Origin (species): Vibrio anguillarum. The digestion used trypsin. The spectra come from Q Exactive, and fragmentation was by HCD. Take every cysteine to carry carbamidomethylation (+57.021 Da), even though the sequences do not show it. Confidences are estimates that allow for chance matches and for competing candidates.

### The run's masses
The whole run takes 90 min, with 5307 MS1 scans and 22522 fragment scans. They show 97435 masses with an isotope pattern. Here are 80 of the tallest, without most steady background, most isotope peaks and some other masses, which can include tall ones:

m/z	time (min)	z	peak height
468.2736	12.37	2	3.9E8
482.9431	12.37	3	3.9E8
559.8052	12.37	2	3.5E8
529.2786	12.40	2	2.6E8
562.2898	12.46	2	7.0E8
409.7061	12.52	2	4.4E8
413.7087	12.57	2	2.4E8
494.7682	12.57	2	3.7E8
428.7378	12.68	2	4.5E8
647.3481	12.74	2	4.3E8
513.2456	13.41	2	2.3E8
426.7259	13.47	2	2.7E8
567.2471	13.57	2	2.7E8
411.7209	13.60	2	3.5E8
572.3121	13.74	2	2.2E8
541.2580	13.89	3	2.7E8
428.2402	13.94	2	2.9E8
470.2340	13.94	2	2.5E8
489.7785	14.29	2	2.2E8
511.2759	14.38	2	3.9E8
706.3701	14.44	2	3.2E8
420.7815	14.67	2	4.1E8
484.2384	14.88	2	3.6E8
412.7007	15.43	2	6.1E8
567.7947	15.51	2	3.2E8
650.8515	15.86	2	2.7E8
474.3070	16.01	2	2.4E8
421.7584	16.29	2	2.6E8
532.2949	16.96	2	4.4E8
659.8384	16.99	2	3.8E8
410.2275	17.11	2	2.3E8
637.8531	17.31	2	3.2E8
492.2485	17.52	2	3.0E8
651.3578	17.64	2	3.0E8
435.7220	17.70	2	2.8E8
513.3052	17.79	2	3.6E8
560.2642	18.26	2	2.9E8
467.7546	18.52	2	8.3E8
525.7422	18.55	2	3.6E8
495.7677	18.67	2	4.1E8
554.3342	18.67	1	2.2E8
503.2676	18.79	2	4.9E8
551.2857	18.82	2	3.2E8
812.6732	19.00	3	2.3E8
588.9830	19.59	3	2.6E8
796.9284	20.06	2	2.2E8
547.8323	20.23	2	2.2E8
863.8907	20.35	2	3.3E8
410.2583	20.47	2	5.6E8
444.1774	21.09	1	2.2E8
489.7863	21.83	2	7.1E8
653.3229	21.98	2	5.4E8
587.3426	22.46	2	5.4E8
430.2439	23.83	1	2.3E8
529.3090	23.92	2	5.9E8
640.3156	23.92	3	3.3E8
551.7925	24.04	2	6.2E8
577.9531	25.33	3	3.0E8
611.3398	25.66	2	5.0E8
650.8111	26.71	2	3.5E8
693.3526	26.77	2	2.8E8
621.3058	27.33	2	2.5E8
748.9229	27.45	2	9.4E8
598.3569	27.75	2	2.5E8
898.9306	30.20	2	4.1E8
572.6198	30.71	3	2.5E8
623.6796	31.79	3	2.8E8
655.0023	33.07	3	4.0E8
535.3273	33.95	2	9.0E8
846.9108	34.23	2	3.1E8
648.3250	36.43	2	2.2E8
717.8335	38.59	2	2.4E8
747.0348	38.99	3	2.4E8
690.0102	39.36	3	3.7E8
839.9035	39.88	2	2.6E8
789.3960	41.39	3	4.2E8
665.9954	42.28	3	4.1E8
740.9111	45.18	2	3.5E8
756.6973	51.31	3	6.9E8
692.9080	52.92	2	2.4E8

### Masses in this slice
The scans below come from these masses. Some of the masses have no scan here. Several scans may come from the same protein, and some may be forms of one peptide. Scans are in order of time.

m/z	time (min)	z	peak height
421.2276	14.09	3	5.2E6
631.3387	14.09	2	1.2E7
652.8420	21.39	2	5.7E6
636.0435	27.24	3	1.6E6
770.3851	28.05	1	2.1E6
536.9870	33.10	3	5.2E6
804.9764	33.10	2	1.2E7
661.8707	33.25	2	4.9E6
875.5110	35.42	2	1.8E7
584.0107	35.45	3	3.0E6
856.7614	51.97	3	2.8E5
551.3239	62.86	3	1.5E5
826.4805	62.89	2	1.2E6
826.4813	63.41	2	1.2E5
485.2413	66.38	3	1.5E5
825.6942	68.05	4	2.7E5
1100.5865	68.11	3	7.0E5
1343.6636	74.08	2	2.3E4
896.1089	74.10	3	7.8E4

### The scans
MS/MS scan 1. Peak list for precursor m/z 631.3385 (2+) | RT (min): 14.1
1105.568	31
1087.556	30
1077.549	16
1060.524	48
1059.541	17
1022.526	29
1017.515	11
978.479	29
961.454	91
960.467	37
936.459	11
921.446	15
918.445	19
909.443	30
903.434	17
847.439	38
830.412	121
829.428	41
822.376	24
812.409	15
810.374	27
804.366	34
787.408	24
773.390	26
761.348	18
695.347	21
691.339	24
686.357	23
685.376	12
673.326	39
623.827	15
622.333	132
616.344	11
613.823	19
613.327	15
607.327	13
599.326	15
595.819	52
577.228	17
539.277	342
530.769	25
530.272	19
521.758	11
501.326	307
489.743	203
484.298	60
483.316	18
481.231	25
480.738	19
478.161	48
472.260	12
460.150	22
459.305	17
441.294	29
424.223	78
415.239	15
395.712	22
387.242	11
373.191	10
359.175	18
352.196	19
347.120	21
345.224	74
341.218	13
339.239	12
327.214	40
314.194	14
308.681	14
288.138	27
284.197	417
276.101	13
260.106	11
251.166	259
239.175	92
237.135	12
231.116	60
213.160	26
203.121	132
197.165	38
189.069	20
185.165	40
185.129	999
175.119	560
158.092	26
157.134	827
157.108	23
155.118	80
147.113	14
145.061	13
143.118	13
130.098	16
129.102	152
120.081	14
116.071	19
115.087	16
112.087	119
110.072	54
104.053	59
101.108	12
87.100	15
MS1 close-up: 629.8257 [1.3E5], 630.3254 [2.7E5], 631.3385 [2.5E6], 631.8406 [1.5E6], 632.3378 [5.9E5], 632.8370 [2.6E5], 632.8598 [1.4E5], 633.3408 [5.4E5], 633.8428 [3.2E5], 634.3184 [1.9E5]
Proposed peptides: {"AIVMGSSDGLRR": "99%"}
Peak identities:
* 175.119 = y1
* 501.326 = y4
* 352.196 = y6++
* 395.712 = y7++
* 847.439 = y8
* 424.223 = y8++
* 978.479 = y9
* 489.743 = y9++
* 1077.549 = y10
* 539.277 = y10++
* 595.819 = y11++
* 185.129 = b2
* 284.197 = b3
* 415.239 = b4
* 472.260 = b5
* 761.348 = b8
* 1087.556 = b11
* 157.108 = y1-H2O
* 158.092 = y1-NH3
* 314.194 = y2-NH3
* 483.316 = y4-H2O
* 484.298 = y4-NH3
* 599.326 = y5-NH3
* 685.376 = y6-H2O
* 686.357 = y6-NH3
* 773.390 = y7-NH3
* 829.428 = y8-H2O
* 830.412 = y8-NH3
* 960.467 = y9-H2O
* 961.454 = y9-NH3
* 480.738 = y9-H2O++
* 481.231 = y9-NH3++
* 1059.541 = y10-H2O
* 1060.524 = y10-NH3
* 530.272 = y10-H2O++
* 530.769 = y10-NH3++
* 157.134 = a2
* 387.242 = a4
* 622.333 = precursor-H2O++
* 145.061 = int. GS
* 185.165 = int. IV-CO
* 189.069 = int. MG
* 203.121 = int. VM-CO
* 213.160 = int. IV
* 231.116 = int. VM
* 276.101 = int. MGS
* 288.138 = int. VMG
* 327.214 = int. GLR
* 347.120 = int. GSSD
* 104.053 = imm M
* 112.087 = imm R-NH3

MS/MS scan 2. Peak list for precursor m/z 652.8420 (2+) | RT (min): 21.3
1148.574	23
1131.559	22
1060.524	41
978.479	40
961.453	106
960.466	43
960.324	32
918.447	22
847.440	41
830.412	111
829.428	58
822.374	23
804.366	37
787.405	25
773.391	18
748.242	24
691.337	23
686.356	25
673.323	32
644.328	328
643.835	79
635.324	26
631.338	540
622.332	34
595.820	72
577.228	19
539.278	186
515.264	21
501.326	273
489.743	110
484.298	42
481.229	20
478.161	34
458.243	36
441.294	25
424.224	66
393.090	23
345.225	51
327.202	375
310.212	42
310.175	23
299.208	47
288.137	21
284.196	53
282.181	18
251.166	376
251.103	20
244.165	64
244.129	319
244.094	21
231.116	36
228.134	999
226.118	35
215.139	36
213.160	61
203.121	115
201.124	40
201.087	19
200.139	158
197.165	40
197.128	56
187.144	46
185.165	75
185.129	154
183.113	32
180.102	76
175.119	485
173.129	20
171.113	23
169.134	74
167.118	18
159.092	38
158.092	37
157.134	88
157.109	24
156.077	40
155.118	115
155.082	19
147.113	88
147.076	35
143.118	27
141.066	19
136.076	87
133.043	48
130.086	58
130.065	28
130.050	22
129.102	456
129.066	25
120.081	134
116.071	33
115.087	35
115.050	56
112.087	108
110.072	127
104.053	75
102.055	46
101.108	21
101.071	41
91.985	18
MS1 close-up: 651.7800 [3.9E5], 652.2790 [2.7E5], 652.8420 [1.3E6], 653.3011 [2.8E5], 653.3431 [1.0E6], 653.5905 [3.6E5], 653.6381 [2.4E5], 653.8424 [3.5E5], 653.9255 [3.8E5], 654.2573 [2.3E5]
Compared with scan 1, the neutral mass is about 43.01 Da heavier. Recurring here: that scan's y1, y4, y8, y8++, y9, y9++, y10++ and y11++. Moved by the same mass: that scan's b2 to 228.134, b3 to 327.202, b4 to 458.243, b5 to 515.264.
Proposed peptides: {"[Carbamyl]-AIVMGSSDGLRR": "90%"}
Peak identities:
* 175.119 = y1
* 501.326 = y4
* 847.440 = y8
* 424.224 = y8++
* 978.479 = y9
* 489.743 = y9++
* 539.278 = y10++
* 595.820 = y11++
* 115.050 = b1
* 228.134 = b2
* 327.202 = b3
* 458.243 = b4
* 515.264 = b5
* 157.109 = y1-H2O
* 158.092 = y1-NH3
* 484.298 = y4-NH3
* 686.356 = y6-NH3
* 773.391 = y7-NH3
* 829.428 = y8-H2O
* 830.412 = y8-NH3
* 960.466 = y9-H2O
* 961.453 = y9-NH3
* 481.229 = y9-NH3++
* 1060.524 = y10-NH3
* 200.139 = a2
* 299.208 = a3
* 643.835 = precursor-H2O++
* 644.328 = precursor-NH3++
* 143.118 = int. GL-CO
* 171.113 = int. GL
* 185.165 = int. IV-CO
* 203.121 = int. VM-CO
* 213.160 = int. IV
* 231.116 = int. VM
* 288.137 = int. VMG
* 104.053 = imm M
* 112.087 = imm R-NH3

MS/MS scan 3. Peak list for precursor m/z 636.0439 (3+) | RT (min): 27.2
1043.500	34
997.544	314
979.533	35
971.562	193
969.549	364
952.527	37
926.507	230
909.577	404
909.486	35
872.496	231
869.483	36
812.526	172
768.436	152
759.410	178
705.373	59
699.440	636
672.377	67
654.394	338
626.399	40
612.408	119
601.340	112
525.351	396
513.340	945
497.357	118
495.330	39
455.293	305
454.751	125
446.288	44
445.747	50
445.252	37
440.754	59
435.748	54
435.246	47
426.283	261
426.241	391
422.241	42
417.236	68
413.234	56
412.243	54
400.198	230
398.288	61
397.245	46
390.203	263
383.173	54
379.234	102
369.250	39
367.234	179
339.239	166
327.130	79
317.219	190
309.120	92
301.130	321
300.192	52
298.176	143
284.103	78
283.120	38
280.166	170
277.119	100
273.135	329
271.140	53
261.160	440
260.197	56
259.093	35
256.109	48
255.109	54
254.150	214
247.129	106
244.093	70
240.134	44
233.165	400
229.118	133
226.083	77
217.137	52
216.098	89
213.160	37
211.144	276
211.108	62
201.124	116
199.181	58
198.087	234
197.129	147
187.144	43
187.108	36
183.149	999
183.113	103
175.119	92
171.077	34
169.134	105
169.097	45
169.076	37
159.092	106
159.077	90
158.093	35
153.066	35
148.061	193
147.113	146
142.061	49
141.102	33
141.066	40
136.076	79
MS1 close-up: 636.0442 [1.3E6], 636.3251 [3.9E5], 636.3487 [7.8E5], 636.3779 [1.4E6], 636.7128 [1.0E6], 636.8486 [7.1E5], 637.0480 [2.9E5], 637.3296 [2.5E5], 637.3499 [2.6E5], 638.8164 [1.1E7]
Proposed peptides: {"RGLVVENTGAPISVPVGIK": "99%"}
Peak identities:
* 147.113 = y1
* 260.197 = y2
* 317.219 = y3
* 513.340 = y5
* 612.408 = y6
* 699.440 = y7
* 812.526 = y8
* 909.577 = y9
* 455.293 = y9++
* 426.283 = b4
* 525.351 = b5
* 654.394 = b6
* 768.436 = b7
* 869.483 = b8
* 435.246 = b8++
* 926.507 = b9
* 997.544 = b10
* 300.192 = y3-NH3
* 446.288 = y9-H2O++
* 426.241 = b8-H2O++
* 909.486 = b9-NH3
* 454.751 = b9-H2O++
* 979.533 = b10-H2O
* 398.288 = a4
* 497.357 = a5
* 626.399 = a6
* 969.549 = a10
* 254.150 = int. PVG
* 280.166 = int. PIS-H2O
* 298.176 = int. PIS
* 367.234 = int. PVGI
* 369.250 = int. GLVV
* 397.245 = int. PISV
Another precursor seems to contribute: NWVLSAGVVNGR (2+, m/z 636.35): y1 175.119, b2 301.130, b3 400.198, y4 445.252, y6 601.340, y7 672.377, y8 759.410, y9 872.496, y10 971.562

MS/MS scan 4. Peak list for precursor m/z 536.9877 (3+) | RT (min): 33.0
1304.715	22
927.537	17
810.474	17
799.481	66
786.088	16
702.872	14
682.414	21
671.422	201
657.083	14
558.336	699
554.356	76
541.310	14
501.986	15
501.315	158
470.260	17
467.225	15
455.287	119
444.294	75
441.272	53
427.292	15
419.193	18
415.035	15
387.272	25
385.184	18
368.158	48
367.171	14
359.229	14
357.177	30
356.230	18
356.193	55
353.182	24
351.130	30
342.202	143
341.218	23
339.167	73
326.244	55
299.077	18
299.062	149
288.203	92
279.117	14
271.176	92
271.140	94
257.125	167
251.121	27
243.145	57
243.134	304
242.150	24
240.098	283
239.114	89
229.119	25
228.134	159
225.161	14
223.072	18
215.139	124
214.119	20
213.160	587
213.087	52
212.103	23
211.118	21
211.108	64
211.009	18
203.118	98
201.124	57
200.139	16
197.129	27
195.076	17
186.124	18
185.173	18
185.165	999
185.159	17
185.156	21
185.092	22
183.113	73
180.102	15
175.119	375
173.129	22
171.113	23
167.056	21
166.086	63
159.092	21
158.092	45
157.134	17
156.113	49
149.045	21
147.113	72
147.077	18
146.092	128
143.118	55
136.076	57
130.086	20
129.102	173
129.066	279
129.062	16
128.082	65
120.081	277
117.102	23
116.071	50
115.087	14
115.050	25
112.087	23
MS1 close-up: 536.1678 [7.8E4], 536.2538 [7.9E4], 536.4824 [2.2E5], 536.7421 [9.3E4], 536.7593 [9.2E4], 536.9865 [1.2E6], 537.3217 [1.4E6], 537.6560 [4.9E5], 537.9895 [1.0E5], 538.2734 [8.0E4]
Proposed peptides: {"LVLEVQQQLGGGVIR": "99%"}
Peak identities:
* 175.119 = y1
* 288.203 = y2
* 387.272 = y3
* 444.294 = y4
* 501.315 = y5
* 558.336 = y6
* 671.422 = y7
* 799.481 = y8
* 927.537 = y9
* 213.160 = b2
* 326.244 = b3
* 455.287 = b4
* 554.356 = b5
* 682.414 = b6
* 810.474 = b7
* 158.092 = y1-NH3
* 271.176 = y2-NH3
* 541.310 = y6-NH3
* 1304.715 = b13-NH3
* 185.165 = a2
* 427.292 = a4
* 115.050 = int. GG
* 143.118 = int. LG-CO
* 171.113 = int. LG
* 200.139 = int. VQ-CO
* 201.124 = int. EV-CO
* 211.108 = int. EV-H2O
* 214.119 = int. GGV
* 215.139 = int. LE-CO
* 228.134 = int. VQ
* 229.119 = int. EV
* 242.150 = int. QL
* 243.134 = int. LE
* 257.125 = int. QQ
* 271.140 = int. GGGV
* 339.167 = int. EVQ-H2O
* 342.202 = int. VLE
* 356.193 = int. VQQ
* 357.177 = int. EVQ
* 385.184 = int. QQQ
* 441.272 = int. VLEV
* 470.260 = int. LEVQ
* 112.087 = imm R-NH3

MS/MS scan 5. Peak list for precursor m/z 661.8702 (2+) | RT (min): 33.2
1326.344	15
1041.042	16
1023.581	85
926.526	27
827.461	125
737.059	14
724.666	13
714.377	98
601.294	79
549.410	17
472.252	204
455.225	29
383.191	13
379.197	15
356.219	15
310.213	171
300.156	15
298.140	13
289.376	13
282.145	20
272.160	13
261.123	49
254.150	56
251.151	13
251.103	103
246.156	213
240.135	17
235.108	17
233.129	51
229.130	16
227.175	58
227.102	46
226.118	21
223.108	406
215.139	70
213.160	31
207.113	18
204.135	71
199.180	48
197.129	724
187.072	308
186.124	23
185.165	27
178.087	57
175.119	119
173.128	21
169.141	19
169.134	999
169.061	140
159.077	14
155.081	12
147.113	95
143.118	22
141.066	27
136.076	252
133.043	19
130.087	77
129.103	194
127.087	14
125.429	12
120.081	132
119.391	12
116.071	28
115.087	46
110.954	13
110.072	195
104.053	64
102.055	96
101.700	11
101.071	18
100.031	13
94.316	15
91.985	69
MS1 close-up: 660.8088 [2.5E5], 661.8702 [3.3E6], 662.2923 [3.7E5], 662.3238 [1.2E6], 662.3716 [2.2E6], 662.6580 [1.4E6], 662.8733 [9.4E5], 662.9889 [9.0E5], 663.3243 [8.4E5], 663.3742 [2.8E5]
Proposed peptides: {"EGIPVLLEPEAR": "99%"}
Peak identities:
* 175.119 = y1
* 246.156 = y2
* 472.252 = y4
* 601.294 = y5
* 714.377 = y6
* 827.461 = y7
* 926.526 = y8
* 1023.581 = y9
* 187.072 = b2
* 300.156 = b3
* 229.130 = y2-NH3
* 455.225 = y4-NH3
* 169.061 = b2-H2O
* 282.145 = b3-H2O
* 379.197 = b4-H2O
* 102.055 = a1
* 159.077 = a2
* 272.160 = a3
* 298.140 = int. PEA
* 310.213 = int. IPV
* 356.219 = int. LLE

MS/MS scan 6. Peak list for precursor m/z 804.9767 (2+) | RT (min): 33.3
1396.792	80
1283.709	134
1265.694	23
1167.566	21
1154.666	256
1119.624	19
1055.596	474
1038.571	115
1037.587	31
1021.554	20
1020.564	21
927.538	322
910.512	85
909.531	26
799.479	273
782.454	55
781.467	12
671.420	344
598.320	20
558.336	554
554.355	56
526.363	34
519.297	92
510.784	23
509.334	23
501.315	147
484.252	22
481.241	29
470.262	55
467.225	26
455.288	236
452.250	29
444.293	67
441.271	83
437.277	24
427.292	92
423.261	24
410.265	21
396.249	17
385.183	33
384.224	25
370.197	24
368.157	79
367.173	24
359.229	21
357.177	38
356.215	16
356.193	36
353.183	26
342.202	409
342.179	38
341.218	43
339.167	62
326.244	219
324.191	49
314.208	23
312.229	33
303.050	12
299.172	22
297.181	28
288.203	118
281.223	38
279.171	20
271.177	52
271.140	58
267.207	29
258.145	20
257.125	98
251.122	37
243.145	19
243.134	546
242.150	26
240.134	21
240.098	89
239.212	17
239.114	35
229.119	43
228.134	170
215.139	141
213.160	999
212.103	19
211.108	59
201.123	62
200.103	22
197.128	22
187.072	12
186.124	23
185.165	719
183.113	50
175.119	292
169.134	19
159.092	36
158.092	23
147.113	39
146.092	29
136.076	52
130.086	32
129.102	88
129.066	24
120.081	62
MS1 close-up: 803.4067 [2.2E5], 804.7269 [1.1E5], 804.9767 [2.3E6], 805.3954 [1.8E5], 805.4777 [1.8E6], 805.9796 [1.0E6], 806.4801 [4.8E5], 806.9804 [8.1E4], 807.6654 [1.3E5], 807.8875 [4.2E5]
Same neutral mass as scan 4, in a different charge state and at about the same time. Shared peaks include scan 4's y1, y2, y4, y5, y6, y7, y8 and y9.
Proposed peptides: {"LVLEVQQQLGGGVIR": "99%"}
Peak identities:
* 175.119 = y1
* 288.203 = y2
* 444.293 = y4
* 501.315 = y5
* 558.336 = y6
* 671.420 = y7
* 799.479 = y8
* 927.538 = y9
* 1055.596 = y10
* 1154.666 = y11
* 1283.709 = y12
* 1396.792 = y13
* 213.160 = b2
* 326.244 = b3
* 455.288 = b4
* 554.355 = b5
* 158.092 = y1-NH3
* 271.177 = y2-NH3
* 782.454 = y8-NH3
* 910.512 = y9-NH3
* 1038.571 = y10-NH3
* 1265.694 = y12-H2O
* 437.277 = b4-H2O
* 185.165 = a2
* 427.292 = a4
* 526.363 = a5
* 201.123 = int. EV-CO
* 211.108 = int. EV-H2O
* 215.139 = int. LE-CO
* 228.134 = int. VQ
* 229.119 = int. EV
* 242.150 = int. QL
* 243.134 = int. LE
* 257.125 = int. QQ
* 271.140 = int. GGGV
* 299.172 = int. QLG
* 324.191 = int. VLE-H2O
* 339.167 = int. EVQ-H2O
* 342.202 = int. VLE
* 356.193 = int. VQQ
* 357.177 = int. EVQ
* 385.183 = int. QQQ
* 441.271 = int. VLEV
* 470.262 = int. LEVQ
* 484.252 = int. VQQQ

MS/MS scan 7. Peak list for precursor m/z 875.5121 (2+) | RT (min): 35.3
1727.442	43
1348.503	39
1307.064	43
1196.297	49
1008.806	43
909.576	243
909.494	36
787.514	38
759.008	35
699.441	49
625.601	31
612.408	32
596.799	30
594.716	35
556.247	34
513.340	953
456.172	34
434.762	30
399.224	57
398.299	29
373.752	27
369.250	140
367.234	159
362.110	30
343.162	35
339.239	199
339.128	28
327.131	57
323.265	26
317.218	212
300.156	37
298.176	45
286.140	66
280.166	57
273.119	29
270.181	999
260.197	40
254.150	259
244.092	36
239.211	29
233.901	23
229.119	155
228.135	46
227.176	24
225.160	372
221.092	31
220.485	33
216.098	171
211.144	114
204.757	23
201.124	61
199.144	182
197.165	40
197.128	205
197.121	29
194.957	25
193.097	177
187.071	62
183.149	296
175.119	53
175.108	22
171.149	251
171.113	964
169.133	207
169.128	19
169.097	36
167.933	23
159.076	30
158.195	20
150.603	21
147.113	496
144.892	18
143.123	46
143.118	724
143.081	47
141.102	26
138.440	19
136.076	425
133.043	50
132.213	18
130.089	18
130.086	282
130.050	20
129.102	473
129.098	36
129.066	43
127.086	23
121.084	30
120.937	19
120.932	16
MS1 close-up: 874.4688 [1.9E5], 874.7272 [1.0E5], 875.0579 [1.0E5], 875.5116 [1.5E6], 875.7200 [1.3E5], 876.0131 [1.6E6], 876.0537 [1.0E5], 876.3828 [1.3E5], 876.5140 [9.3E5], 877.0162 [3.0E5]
Against scan 3, this peptide measures about 156.10 Da lighter. Shared peaks include scan 3's y1, y2, y3, y5, y6, y7 and y9. Shifted by that mass: that scan's b4 to 270.181 (b3 here), b5 to 369.250 (b4 here).
Proposed peptides: {"GLVVENTGAPISVPVGIK": "99%"}
Peak identities:
* 147.113 = y1
* 260.197 = y2
* 317.218 = y3
* 513.340 = y5
* 612.408 = y6
* 699.441 = y7
* 909.576 = y9
* 171.113 = b2
* 270.181 = b3
* 369.250 = b4
* 129.102 = y1-H2O
* 130.086 = y1-NH3
* 143.118 = a2
* 129.066 = int. GA
* 141.102 = int. AP-CO
* 159.076 = int. TG
* 169.097 = int. AP
* 169.133 = int. VP-CO
* 171.149 = int. VV-CO
* 183.149 = int. PI-CO
* 197.128 = int. VP
* 199.144 = int. VV
* 201.124 = int. IS
* 211.144 = int. PI
* 216.098 = int. NT
* 229.119 = int. VE
* 244.092 = int. EN
* 254.150 = int. PVG
* 273.119 = int. NTG
* 280.166 = int. PIS-H2O
* 298.176 = int. PIS
* 343.162 = int. VEN
* 367.234 = int. PVGI

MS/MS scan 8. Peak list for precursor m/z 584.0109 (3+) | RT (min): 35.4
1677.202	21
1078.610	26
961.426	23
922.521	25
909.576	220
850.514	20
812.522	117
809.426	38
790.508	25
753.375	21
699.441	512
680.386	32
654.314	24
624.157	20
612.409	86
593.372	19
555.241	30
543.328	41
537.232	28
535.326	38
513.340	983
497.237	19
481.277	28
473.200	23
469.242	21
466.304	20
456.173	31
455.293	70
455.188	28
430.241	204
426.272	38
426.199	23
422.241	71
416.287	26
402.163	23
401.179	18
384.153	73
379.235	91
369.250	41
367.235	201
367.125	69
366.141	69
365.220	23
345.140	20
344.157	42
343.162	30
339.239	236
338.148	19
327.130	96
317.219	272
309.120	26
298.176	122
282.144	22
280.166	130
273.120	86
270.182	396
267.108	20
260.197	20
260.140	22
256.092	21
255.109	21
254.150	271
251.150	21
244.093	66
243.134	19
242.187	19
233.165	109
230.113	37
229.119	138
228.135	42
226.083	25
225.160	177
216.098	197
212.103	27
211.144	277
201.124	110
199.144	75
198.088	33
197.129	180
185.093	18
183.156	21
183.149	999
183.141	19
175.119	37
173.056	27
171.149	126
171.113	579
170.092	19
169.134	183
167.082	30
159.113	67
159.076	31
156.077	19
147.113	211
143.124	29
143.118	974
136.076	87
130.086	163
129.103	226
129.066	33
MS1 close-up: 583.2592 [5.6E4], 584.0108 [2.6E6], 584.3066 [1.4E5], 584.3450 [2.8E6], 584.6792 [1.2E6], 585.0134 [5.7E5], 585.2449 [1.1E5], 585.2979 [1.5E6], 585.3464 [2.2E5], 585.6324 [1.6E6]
The same neutral mass as scan 7, at another charge and at about the same time. Shared peaks include that scan's b4, y1, y2, y3, y5, y6, y7 and y9.
Proposed peptides: {"GLVVENTGAPISVPVGIK": "99%"}
Peak identities:
* 147.113 = y1
* 260.197 = y2
* 317.219 = y3
* 159.113 = y3++
* 416.287 = y4
* 513.340 = y5
* 612.409 = y6
* 699.441 = y7
* 812.522 = y8
* 909.576 = y9
* 455.293 = y9++
* 171.113 = b2
* 270.182 = b3
* 369.250 = b4
* 129.103 = y1-H2O
* 130.086 = y1-NH3
* 753.375 = b8-NH3
* 143.118 = a2
* 242.187 = a3
* 129.066 = int. GA
* 159.076 = int. TG
* 169.134 = int. VP-CO
* 171.149 = int. VV-CO
* 183.149 = int. PI-CO
* 197.129 = int. VP
* 198.088 = int. NT-H2O
* 199.144 = int. VV
* 201.124 = int. IS
* 211.144 = int. PI
* 212.103 = int. TGA-H2O
* 216.098 = int. NT
* 226.083 = int. EN-H2O
* 229.119 = int. VE
* 230.113 = int. TGA
* 244.093 = int. EN
* 254.150 = int. PVG
* 255.109 = int. NTG-H2O
* 273.120 = int. NTG
* 280.166 = int. PIS-H2O
* 298.176 = int. PIS
* 327.130 = int. ENT-H2O
* 343.162 = int. VEN
* 344.157 = int. NTGA
* 345.140 = int. ENT
* 367.235 = int. PVGI
* 402.163 = int. ENTG

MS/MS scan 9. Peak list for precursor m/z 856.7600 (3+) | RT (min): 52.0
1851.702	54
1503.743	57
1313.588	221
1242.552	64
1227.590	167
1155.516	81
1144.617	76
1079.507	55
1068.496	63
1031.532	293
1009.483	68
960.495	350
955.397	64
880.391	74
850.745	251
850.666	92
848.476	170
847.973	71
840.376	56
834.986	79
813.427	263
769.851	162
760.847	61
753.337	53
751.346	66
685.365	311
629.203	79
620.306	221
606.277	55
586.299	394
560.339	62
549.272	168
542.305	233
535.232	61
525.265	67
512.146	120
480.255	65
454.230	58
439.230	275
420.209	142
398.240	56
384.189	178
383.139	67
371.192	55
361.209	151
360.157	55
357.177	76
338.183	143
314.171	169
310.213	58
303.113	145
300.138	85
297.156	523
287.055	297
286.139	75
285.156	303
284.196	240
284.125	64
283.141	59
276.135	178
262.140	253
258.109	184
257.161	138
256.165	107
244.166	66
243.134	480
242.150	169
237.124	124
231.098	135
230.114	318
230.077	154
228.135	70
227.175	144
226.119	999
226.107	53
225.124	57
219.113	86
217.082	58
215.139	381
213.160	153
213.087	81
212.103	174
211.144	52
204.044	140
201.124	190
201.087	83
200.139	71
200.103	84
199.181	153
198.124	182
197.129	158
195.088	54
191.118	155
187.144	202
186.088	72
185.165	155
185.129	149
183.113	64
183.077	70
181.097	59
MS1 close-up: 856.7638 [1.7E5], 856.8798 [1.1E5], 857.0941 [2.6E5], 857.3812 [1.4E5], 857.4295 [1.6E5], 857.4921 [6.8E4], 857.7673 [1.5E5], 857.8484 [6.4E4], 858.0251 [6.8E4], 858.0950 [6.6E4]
Proposed peptides: {"GILEAMEQGHEGATLAFQVFTYR": "90%"}
Peak identities:
* 338.183 = y2
* 439.230 = y3
* 586.299 = y4
* 685.365 = y5
* 813.427 = y6
* 960.495 = y7
* 1031.532 = y8
* 1144.617 = y9
* 284.196 = b3

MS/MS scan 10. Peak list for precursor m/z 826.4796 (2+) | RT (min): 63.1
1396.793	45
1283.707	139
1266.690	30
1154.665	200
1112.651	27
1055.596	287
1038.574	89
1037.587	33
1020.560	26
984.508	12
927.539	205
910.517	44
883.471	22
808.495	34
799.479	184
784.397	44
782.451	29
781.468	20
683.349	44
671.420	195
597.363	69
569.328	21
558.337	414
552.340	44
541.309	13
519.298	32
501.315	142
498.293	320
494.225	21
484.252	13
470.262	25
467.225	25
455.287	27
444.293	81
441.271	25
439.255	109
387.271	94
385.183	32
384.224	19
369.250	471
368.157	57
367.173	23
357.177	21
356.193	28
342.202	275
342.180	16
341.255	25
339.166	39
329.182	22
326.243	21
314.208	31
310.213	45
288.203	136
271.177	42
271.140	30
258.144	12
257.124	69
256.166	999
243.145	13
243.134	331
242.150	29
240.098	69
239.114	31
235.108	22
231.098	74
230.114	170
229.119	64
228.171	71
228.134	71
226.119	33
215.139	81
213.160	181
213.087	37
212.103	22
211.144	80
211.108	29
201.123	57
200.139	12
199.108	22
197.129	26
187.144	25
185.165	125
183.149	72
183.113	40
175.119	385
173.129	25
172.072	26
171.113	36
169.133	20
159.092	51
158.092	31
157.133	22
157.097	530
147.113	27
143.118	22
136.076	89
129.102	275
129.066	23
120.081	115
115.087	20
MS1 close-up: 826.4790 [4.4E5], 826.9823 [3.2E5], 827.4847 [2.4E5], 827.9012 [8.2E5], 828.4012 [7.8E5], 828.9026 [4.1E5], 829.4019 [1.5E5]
Against scan 4, the neutral mass is about 43.00 Da heavier. The peaks in common include scan 4's y2, y3, y4, y5, y6, y7, y8 and y9. Shifted by that mass: that scan's b2 to 256.166, b3 to 369.250, b4 to 498.293, b5 to 597.363.
Proposed peptides: {"[Carbamyl]-LVLEVQQQLGGGVIR": "90%"}
Peak identities:
* 175.119 = y1
* 288.203 = y2
* 387.271 = y3
* 444.293 = y4
* 501.315 = y5
* 558.337 = y6
* 671.420 = y7
* 799.479 = y8
* 927.539 = y9
* 1055.596 = y10
* 1154.665 = y11
* 1283.707 = y12
* 1396.793 = y13
* 157.097 = b1
* 256.166 = b2
* 369.250 = b3
* 498.293 = b4
* 597.363 = b5
* 158.092 = y1-NH3
* 271.177 = y2-NH3
* 541.309 = y6-NH3
* 782.451 = y8-NH3
* 910.517 = y9-NH3
* 1038.574 = y10-NH3
* 569.328 = y11-NH3++
* 1266.690 = y12-NH3
* 129.102 = a1
* 228.171 = a2
* 341.255 = a3
* 143.118 = int. LG-CO
* 171.113 = int. LG
* 172.072 = int. GGG
* 185.165 = int. VL-CO
* 200.139 = int. VQ-CO
* 201.123 = int. EV-CO
* 211.108 = int. EV-H2O
* 213.160 = int. VL
* 215.139 = int. LE-CO
* 228.134 = int. VQ
* 229.119 = int. EV
* 242.150 = int. QL
* 243.134 = int. LE
* 257.124 = int. QQ
* 271.140 = int. GGGV
* 339.166 = int. EVQ-H2O
* 342.202 = int. VLE
* 356.193 = int. VQQ
* 357.177 = int. EVQ
* 385.183 = int. QQQ
* 441.271 = int. VLEV
* 470.262 = int. LEVQ
* 484.252 = int. VQQQ

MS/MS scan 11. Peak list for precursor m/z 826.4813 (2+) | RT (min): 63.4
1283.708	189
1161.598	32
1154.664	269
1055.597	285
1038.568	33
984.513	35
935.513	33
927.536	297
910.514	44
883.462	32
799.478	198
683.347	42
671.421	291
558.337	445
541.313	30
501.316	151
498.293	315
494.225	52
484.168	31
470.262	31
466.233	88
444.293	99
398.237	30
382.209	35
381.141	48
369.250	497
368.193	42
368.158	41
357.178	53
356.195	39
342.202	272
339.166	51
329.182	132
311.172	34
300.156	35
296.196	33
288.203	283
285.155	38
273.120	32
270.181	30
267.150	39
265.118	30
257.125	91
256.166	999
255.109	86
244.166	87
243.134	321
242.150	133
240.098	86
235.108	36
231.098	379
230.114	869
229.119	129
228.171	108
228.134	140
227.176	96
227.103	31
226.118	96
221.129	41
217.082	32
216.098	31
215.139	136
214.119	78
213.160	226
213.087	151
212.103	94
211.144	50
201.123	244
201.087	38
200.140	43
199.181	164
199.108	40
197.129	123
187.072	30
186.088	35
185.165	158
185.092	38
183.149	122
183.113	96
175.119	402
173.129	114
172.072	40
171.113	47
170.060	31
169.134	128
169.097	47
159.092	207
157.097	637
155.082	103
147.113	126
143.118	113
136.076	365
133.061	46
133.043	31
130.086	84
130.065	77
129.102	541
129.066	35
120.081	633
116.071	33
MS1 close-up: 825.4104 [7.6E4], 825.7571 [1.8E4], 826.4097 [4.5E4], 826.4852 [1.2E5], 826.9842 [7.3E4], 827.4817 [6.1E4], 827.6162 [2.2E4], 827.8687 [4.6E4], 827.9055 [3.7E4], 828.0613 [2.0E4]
The same precursor as scan 10 and at about the same time. Recurring here: scan 10's y5, y6, y7, y8, y9, y10, y11 and y12.
Proposed peptides: {"[Carbamyl]-LVLEVQQQLGGGVIR": "90%"}
Peak identities:
* 175.119 = y1
* 288.203 = y2
* 444.293 = y4
* 501.316 = y5
* 558.337 = y6
* 671.421 = y7
* 799.478 = y8
* 927.536 = y9
* 1055.597 = y10
* 1154.664 = y11
* 1283.708 = y12
* 157.097 = b1
* 256.166 = b2
* 369.250 = b3
* 498.293 = b4
* 541.313 = y6-NH3
* 910.514 = y9-NH3
* 1038.568 = y10-NH3
* 129.102 = a1
* 228.171 = a2
* 143.118 = int. LG-CO
* 171.113 = int. LG
* 172.072 = int. GGG
* 185.165 = int. VL-CO
* 200.140 = int. VQ-CO
* 201.123 = int. EV-CO
* 213.160 = int. VL
* 214.119 = int. GGV
* 215.139 = int. LE-CO
* 228.134 = int. VQ
* 229.119 = int. EV
* 242.150 = int. QL
* 243.134 = int. LE
* 257.125 = int. QQ
* 270.181 = int. GVI
* 285.155 = int. LGGG
* 339.166 = int. EVQ-H2O
* 342.202 = int. VLE
* 356.195 = int. VQQ
* 357.178 = int. EVQ
* 470.262 = int. LEVQ

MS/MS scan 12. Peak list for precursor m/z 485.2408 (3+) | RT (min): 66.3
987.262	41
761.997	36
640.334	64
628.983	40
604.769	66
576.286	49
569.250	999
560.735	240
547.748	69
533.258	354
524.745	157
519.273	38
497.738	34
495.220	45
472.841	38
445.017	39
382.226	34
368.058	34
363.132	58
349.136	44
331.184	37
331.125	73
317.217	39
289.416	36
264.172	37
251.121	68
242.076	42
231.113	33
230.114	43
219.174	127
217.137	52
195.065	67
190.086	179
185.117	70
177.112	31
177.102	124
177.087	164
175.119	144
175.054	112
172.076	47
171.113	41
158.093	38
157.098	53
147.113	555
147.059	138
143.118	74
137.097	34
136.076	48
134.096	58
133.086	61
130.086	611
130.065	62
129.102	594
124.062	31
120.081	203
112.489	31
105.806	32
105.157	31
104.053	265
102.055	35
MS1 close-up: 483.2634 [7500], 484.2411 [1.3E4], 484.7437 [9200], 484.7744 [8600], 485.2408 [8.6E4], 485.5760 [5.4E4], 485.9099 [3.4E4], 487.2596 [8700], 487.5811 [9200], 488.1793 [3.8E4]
Proposed peptides: unidentified

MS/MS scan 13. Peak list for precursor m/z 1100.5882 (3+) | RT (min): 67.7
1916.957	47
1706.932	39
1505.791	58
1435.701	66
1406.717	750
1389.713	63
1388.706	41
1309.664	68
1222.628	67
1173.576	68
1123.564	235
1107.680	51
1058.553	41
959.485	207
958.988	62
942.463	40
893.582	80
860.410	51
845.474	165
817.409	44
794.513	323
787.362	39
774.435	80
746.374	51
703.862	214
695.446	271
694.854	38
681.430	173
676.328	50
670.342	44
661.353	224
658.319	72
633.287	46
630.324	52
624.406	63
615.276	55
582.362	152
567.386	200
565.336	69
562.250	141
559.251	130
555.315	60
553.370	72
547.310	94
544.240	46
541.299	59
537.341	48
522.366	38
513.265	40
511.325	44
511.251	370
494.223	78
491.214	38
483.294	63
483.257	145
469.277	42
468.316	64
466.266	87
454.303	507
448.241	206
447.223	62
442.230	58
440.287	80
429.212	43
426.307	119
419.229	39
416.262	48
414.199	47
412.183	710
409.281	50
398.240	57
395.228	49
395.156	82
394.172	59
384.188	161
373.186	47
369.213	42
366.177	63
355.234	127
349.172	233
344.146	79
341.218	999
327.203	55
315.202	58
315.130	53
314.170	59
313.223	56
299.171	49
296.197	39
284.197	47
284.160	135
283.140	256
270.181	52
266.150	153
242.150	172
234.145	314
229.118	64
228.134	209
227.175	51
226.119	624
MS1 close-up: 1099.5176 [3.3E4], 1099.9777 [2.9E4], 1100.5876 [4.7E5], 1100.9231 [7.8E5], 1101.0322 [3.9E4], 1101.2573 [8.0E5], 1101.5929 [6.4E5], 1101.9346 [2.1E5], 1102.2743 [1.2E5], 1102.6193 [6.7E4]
Proposed peptides: {"IVQIIGAVVDVEFPQGEVPSVYDALNVVDSK": "98%"}
Peak identities:
* 234.145 = y2
* 349.172 = y3
* 448.241 = y4
* 547.310 = y5
* 661.353 = y6
* 774.435 = y7
* 845.474 = y8
* 1123.564 = y10
* 1222.628 = y11
* 1309.664 = y12
* 1406.717 = y13
* 703.862 = y13++
* 1505.791 = y14
* 1916.957 = y18
* 958.988 = y18++
* 341.218 = b3
* 454.303 = b4
* 567.386 = b5
* 624.406 = b6
* 695.446 = b7
* 794.513 = b8
* 893.582 = b9
* 1107.680 = b11
* 1388.706 = y13-H2O
* 694.854 = y13-H2O++
* 313.223 = a3
* 426.307 = a4
* 226.119 = int. PQ
* 227.175 = int. II
* 228.134 = int. VQ
* 229.118 = int. VE
* 242.150 = int. QI
* 266.150 = int. VPS-H2O
* 270.181 = int. AVV
* 283.140 = int. PQG
* 284.160 = int. VPS
* 284.197 = int. IIG
* 299.171 = int. ALN
* 314.170 = int. VVD
* 315.130 = int. QGE
* 327.203 = int. LNV
* 344.146 = int. DVE
* 355.234 = int. QII
* 373.186 = int. FPQ
* 398.240 = int. ALNV
* 412.183 = int. PQGE
* 414.199 = int. QGEV
* 447.223 = int. PSVY
* 491.214 = int. DVEF
* 511.251 = int. PQGEV
* 562.250 = int. PSVYD
* 633.287 = int. PSVYDA
* 1389.713 = y13-H2O 13C

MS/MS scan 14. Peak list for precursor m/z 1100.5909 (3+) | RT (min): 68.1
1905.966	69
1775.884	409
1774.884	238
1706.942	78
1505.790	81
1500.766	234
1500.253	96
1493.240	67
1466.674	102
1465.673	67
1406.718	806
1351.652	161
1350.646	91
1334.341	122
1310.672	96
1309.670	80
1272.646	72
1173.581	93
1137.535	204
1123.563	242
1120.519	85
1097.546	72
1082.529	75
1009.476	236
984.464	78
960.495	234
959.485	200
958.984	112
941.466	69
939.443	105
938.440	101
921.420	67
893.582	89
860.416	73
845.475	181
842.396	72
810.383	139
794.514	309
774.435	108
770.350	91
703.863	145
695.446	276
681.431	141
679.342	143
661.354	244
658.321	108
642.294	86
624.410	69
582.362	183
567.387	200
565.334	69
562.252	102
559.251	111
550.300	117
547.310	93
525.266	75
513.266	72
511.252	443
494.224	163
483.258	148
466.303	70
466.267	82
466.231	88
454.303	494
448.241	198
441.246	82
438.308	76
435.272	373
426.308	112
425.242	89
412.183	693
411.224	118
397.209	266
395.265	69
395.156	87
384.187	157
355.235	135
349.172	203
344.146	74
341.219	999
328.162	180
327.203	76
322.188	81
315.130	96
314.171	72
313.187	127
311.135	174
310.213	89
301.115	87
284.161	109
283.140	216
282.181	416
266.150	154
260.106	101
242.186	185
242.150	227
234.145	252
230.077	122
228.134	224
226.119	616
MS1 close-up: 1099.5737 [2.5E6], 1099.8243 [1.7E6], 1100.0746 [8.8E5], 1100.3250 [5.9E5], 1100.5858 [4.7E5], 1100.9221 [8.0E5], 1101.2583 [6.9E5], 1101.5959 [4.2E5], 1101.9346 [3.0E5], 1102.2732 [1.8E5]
The same precursor as scan 13 and at about the same time. The peaks in common include that scan's y7, y8, y10, y12, y13, y13++, y14 and y18++.
Proposed peptides: {"IVQIIGAVVDVEFPQGEVPSVYDALNVVDSK": "99%"}
Peak identities:
* 234.145 = y2
* 349.172 = y3
* 448.241 = y4
* 547.310 = y5
* 661.354 = y6
* 774.435 = y7
* 845.475 = y8
* 960.495 = y9
* 1123.563 = y10
* 1309.670 = y12
* 1406.718 = y13
* 703.863 = y13++
* 1505.790 = y14
* 958.984 = y18++
* 341.219 = b3
* 454.303 = b4
* 567.387 = b5
* 624.410 = b6
* 695.446 = b7
* 794.514 = b8
* 893.582 = b9
* 426.308 = a4
* 228.134 = int. GAV
* 242.150 = int. IGA
* 266.150 = int. VPS-H2O
* 283.140 = int. PQG
* 284.161 = int. VPS
* 313.187 = int. NVV
* 314.171 = int. VVD
* 315.130 = int. QGE
* 327.203 = int. LNV
* 344.146 = int. DVE
* 355.235 = int. QII
* 412.183 = int. PQGE
* 511.252 = int. PQGEV
* 562.252 = int. PSVYD
* 959.485 = y18++ 13C
* 1310.672 = y12 13C

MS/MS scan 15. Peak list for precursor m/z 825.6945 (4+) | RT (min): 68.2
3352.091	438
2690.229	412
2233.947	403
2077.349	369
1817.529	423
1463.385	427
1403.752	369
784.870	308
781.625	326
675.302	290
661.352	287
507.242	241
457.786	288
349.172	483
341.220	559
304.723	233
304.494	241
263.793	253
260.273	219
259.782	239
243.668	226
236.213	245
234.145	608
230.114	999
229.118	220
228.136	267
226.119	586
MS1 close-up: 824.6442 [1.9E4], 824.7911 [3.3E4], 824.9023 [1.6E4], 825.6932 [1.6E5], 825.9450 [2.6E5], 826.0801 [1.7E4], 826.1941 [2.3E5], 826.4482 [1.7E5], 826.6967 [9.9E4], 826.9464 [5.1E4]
Same neutral mass as scan 14, at another charge and at about the same time. The peaks in common include scan 14's b3, y2, y3 and y6.
Proposed peptides: {"IVQIIGAVVDVEFPQGEVPSVYDALNVVDSK": "60%"}
Peak identities:
* 234.145 = y2
* 349.172 = y3
* 661.352 = y6
* 341.220 = b3

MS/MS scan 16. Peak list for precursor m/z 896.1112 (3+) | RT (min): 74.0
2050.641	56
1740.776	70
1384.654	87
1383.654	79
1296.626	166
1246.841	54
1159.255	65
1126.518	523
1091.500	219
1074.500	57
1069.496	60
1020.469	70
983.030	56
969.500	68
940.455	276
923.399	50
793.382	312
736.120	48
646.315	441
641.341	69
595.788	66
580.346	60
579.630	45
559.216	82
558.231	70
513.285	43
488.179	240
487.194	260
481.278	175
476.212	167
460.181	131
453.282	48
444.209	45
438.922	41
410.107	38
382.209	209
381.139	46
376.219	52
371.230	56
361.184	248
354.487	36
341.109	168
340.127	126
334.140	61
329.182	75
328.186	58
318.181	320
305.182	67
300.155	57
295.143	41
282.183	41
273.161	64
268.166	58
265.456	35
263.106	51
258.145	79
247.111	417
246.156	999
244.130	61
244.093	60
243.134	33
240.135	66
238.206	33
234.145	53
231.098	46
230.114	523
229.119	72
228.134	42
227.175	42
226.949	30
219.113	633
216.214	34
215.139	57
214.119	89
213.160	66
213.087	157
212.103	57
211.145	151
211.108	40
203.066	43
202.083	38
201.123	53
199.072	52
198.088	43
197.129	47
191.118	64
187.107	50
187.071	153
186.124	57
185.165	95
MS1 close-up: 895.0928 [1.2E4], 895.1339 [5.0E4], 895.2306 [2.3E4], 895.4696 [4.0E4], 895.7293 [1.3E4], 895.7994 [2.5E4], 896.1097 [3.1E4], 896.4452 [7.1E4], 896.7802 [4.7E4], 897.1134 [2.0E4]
Proposed peptides: {"FAVIDSNTGDAVLSGLGEFFGLDDAR": "99%"}
Peak identities:
* 246.156 = y2
* 361.184 = y3
* 476.212 = y4
* 646.315 = y6
* 793.382 = y7
* 940.455 = y8
* 1069.496 = y9
* 1126.518 = y10
* 1296.626 = y12
* 1383.654 = y13
* 219.113 = b2
* 318.181 = b3
* 1020.469 = b10
* 1091.500 = b11
* 191.118 = a2
* 185.165 = int. VI-CO
* 187.071 = int. DA
* 201.123 = int. LS
* 202.083 = int. SN
* 203.066 = int. DS
* 213.160 = int. VI
* 228.134 = int. GLG
* 229.119 = int. ID
* 240.135 = int. LSG-H2O
* 244.093 = int. GDA
* 258.145 = int. LSG
* 295.143 = int. FF
* 300.155 = int. LGE
* 328.186 = int. VID
* 334.140 = int. GEF
* 371.230 = int. AVLS
* 1384.654 = y13 13C

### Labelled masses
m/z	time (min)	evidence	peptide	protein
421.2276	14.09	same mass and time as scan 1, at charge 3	AIVMGSSDGLRR	atpD
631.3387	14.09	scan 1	AIVMGSSDGLRR	atpD
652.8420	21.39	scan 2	[Carbamyl]-AIVMGSSDGLRR	atpD
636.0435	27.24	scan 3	RGLVVENTGAPISVPVGIK	atpD
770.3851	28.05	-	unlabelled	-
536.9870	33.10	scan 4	LVLEVQQQLGGGVIR	atpD
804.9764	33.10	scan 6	LVLEVQQQLGGGVIR	atpD
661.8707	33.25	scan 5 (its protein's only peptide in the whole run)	EGIPVLLEPEAR	UPF0434 protein DYL72_01745 (A0A191W4R9) (rests on one peptide)
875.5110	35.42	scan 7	GLVVENTGAPISVPVGIK	atpD
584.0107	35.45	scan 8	GLVVENTGAPISVPVGIK	atpD
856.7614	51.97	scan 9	GILEAMEQGHEGATLAFQVFTYR	ackA
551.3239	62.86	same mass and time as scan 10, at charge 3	[Carbamyl]-LVLEVQQQLGGGVIR	atpD
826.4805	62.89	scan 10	[Carbamyl]-LVLEVQQQLGGGVIR	atpD
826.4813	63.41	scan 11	[Carbamyl]-LVLEVQQQLGGGVIR	atpD
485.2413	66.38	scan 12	unlabelled	-
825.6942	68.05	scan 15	IVQIIGAVVDVEFPQGEVPSVYDALNVVDSK (uncertain)	atpD, if the peptide is right
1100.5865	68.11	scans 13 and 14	IVQIIGAVVDVEFPQGEVPSVYDALNVVDSK	atpD
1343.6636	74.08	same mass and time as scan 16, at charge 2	FAVIDSNTGDAVLSGLGEFFGLDDAR	ackA
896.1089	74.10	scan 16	FAVIDSNTGDAVLSGLGEFFGLDDAR	ackA

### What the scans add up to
- Scans 1, 2, 3, 4, 6, 7, 8, 10, 11, 13 and 14: 5 peptides of ATP synthase subunit beta (atpD, A0A191W7F8). These scans cover residues 6-36 and 39-83 of its 467 residues. Scan 15 may belong here too.
- Scans 9 and 16: 2 peptides of Acetate kinase (ackA, A0AAW4AH10). These scans cover residues 18-43 and 284-306 of its 397 residues.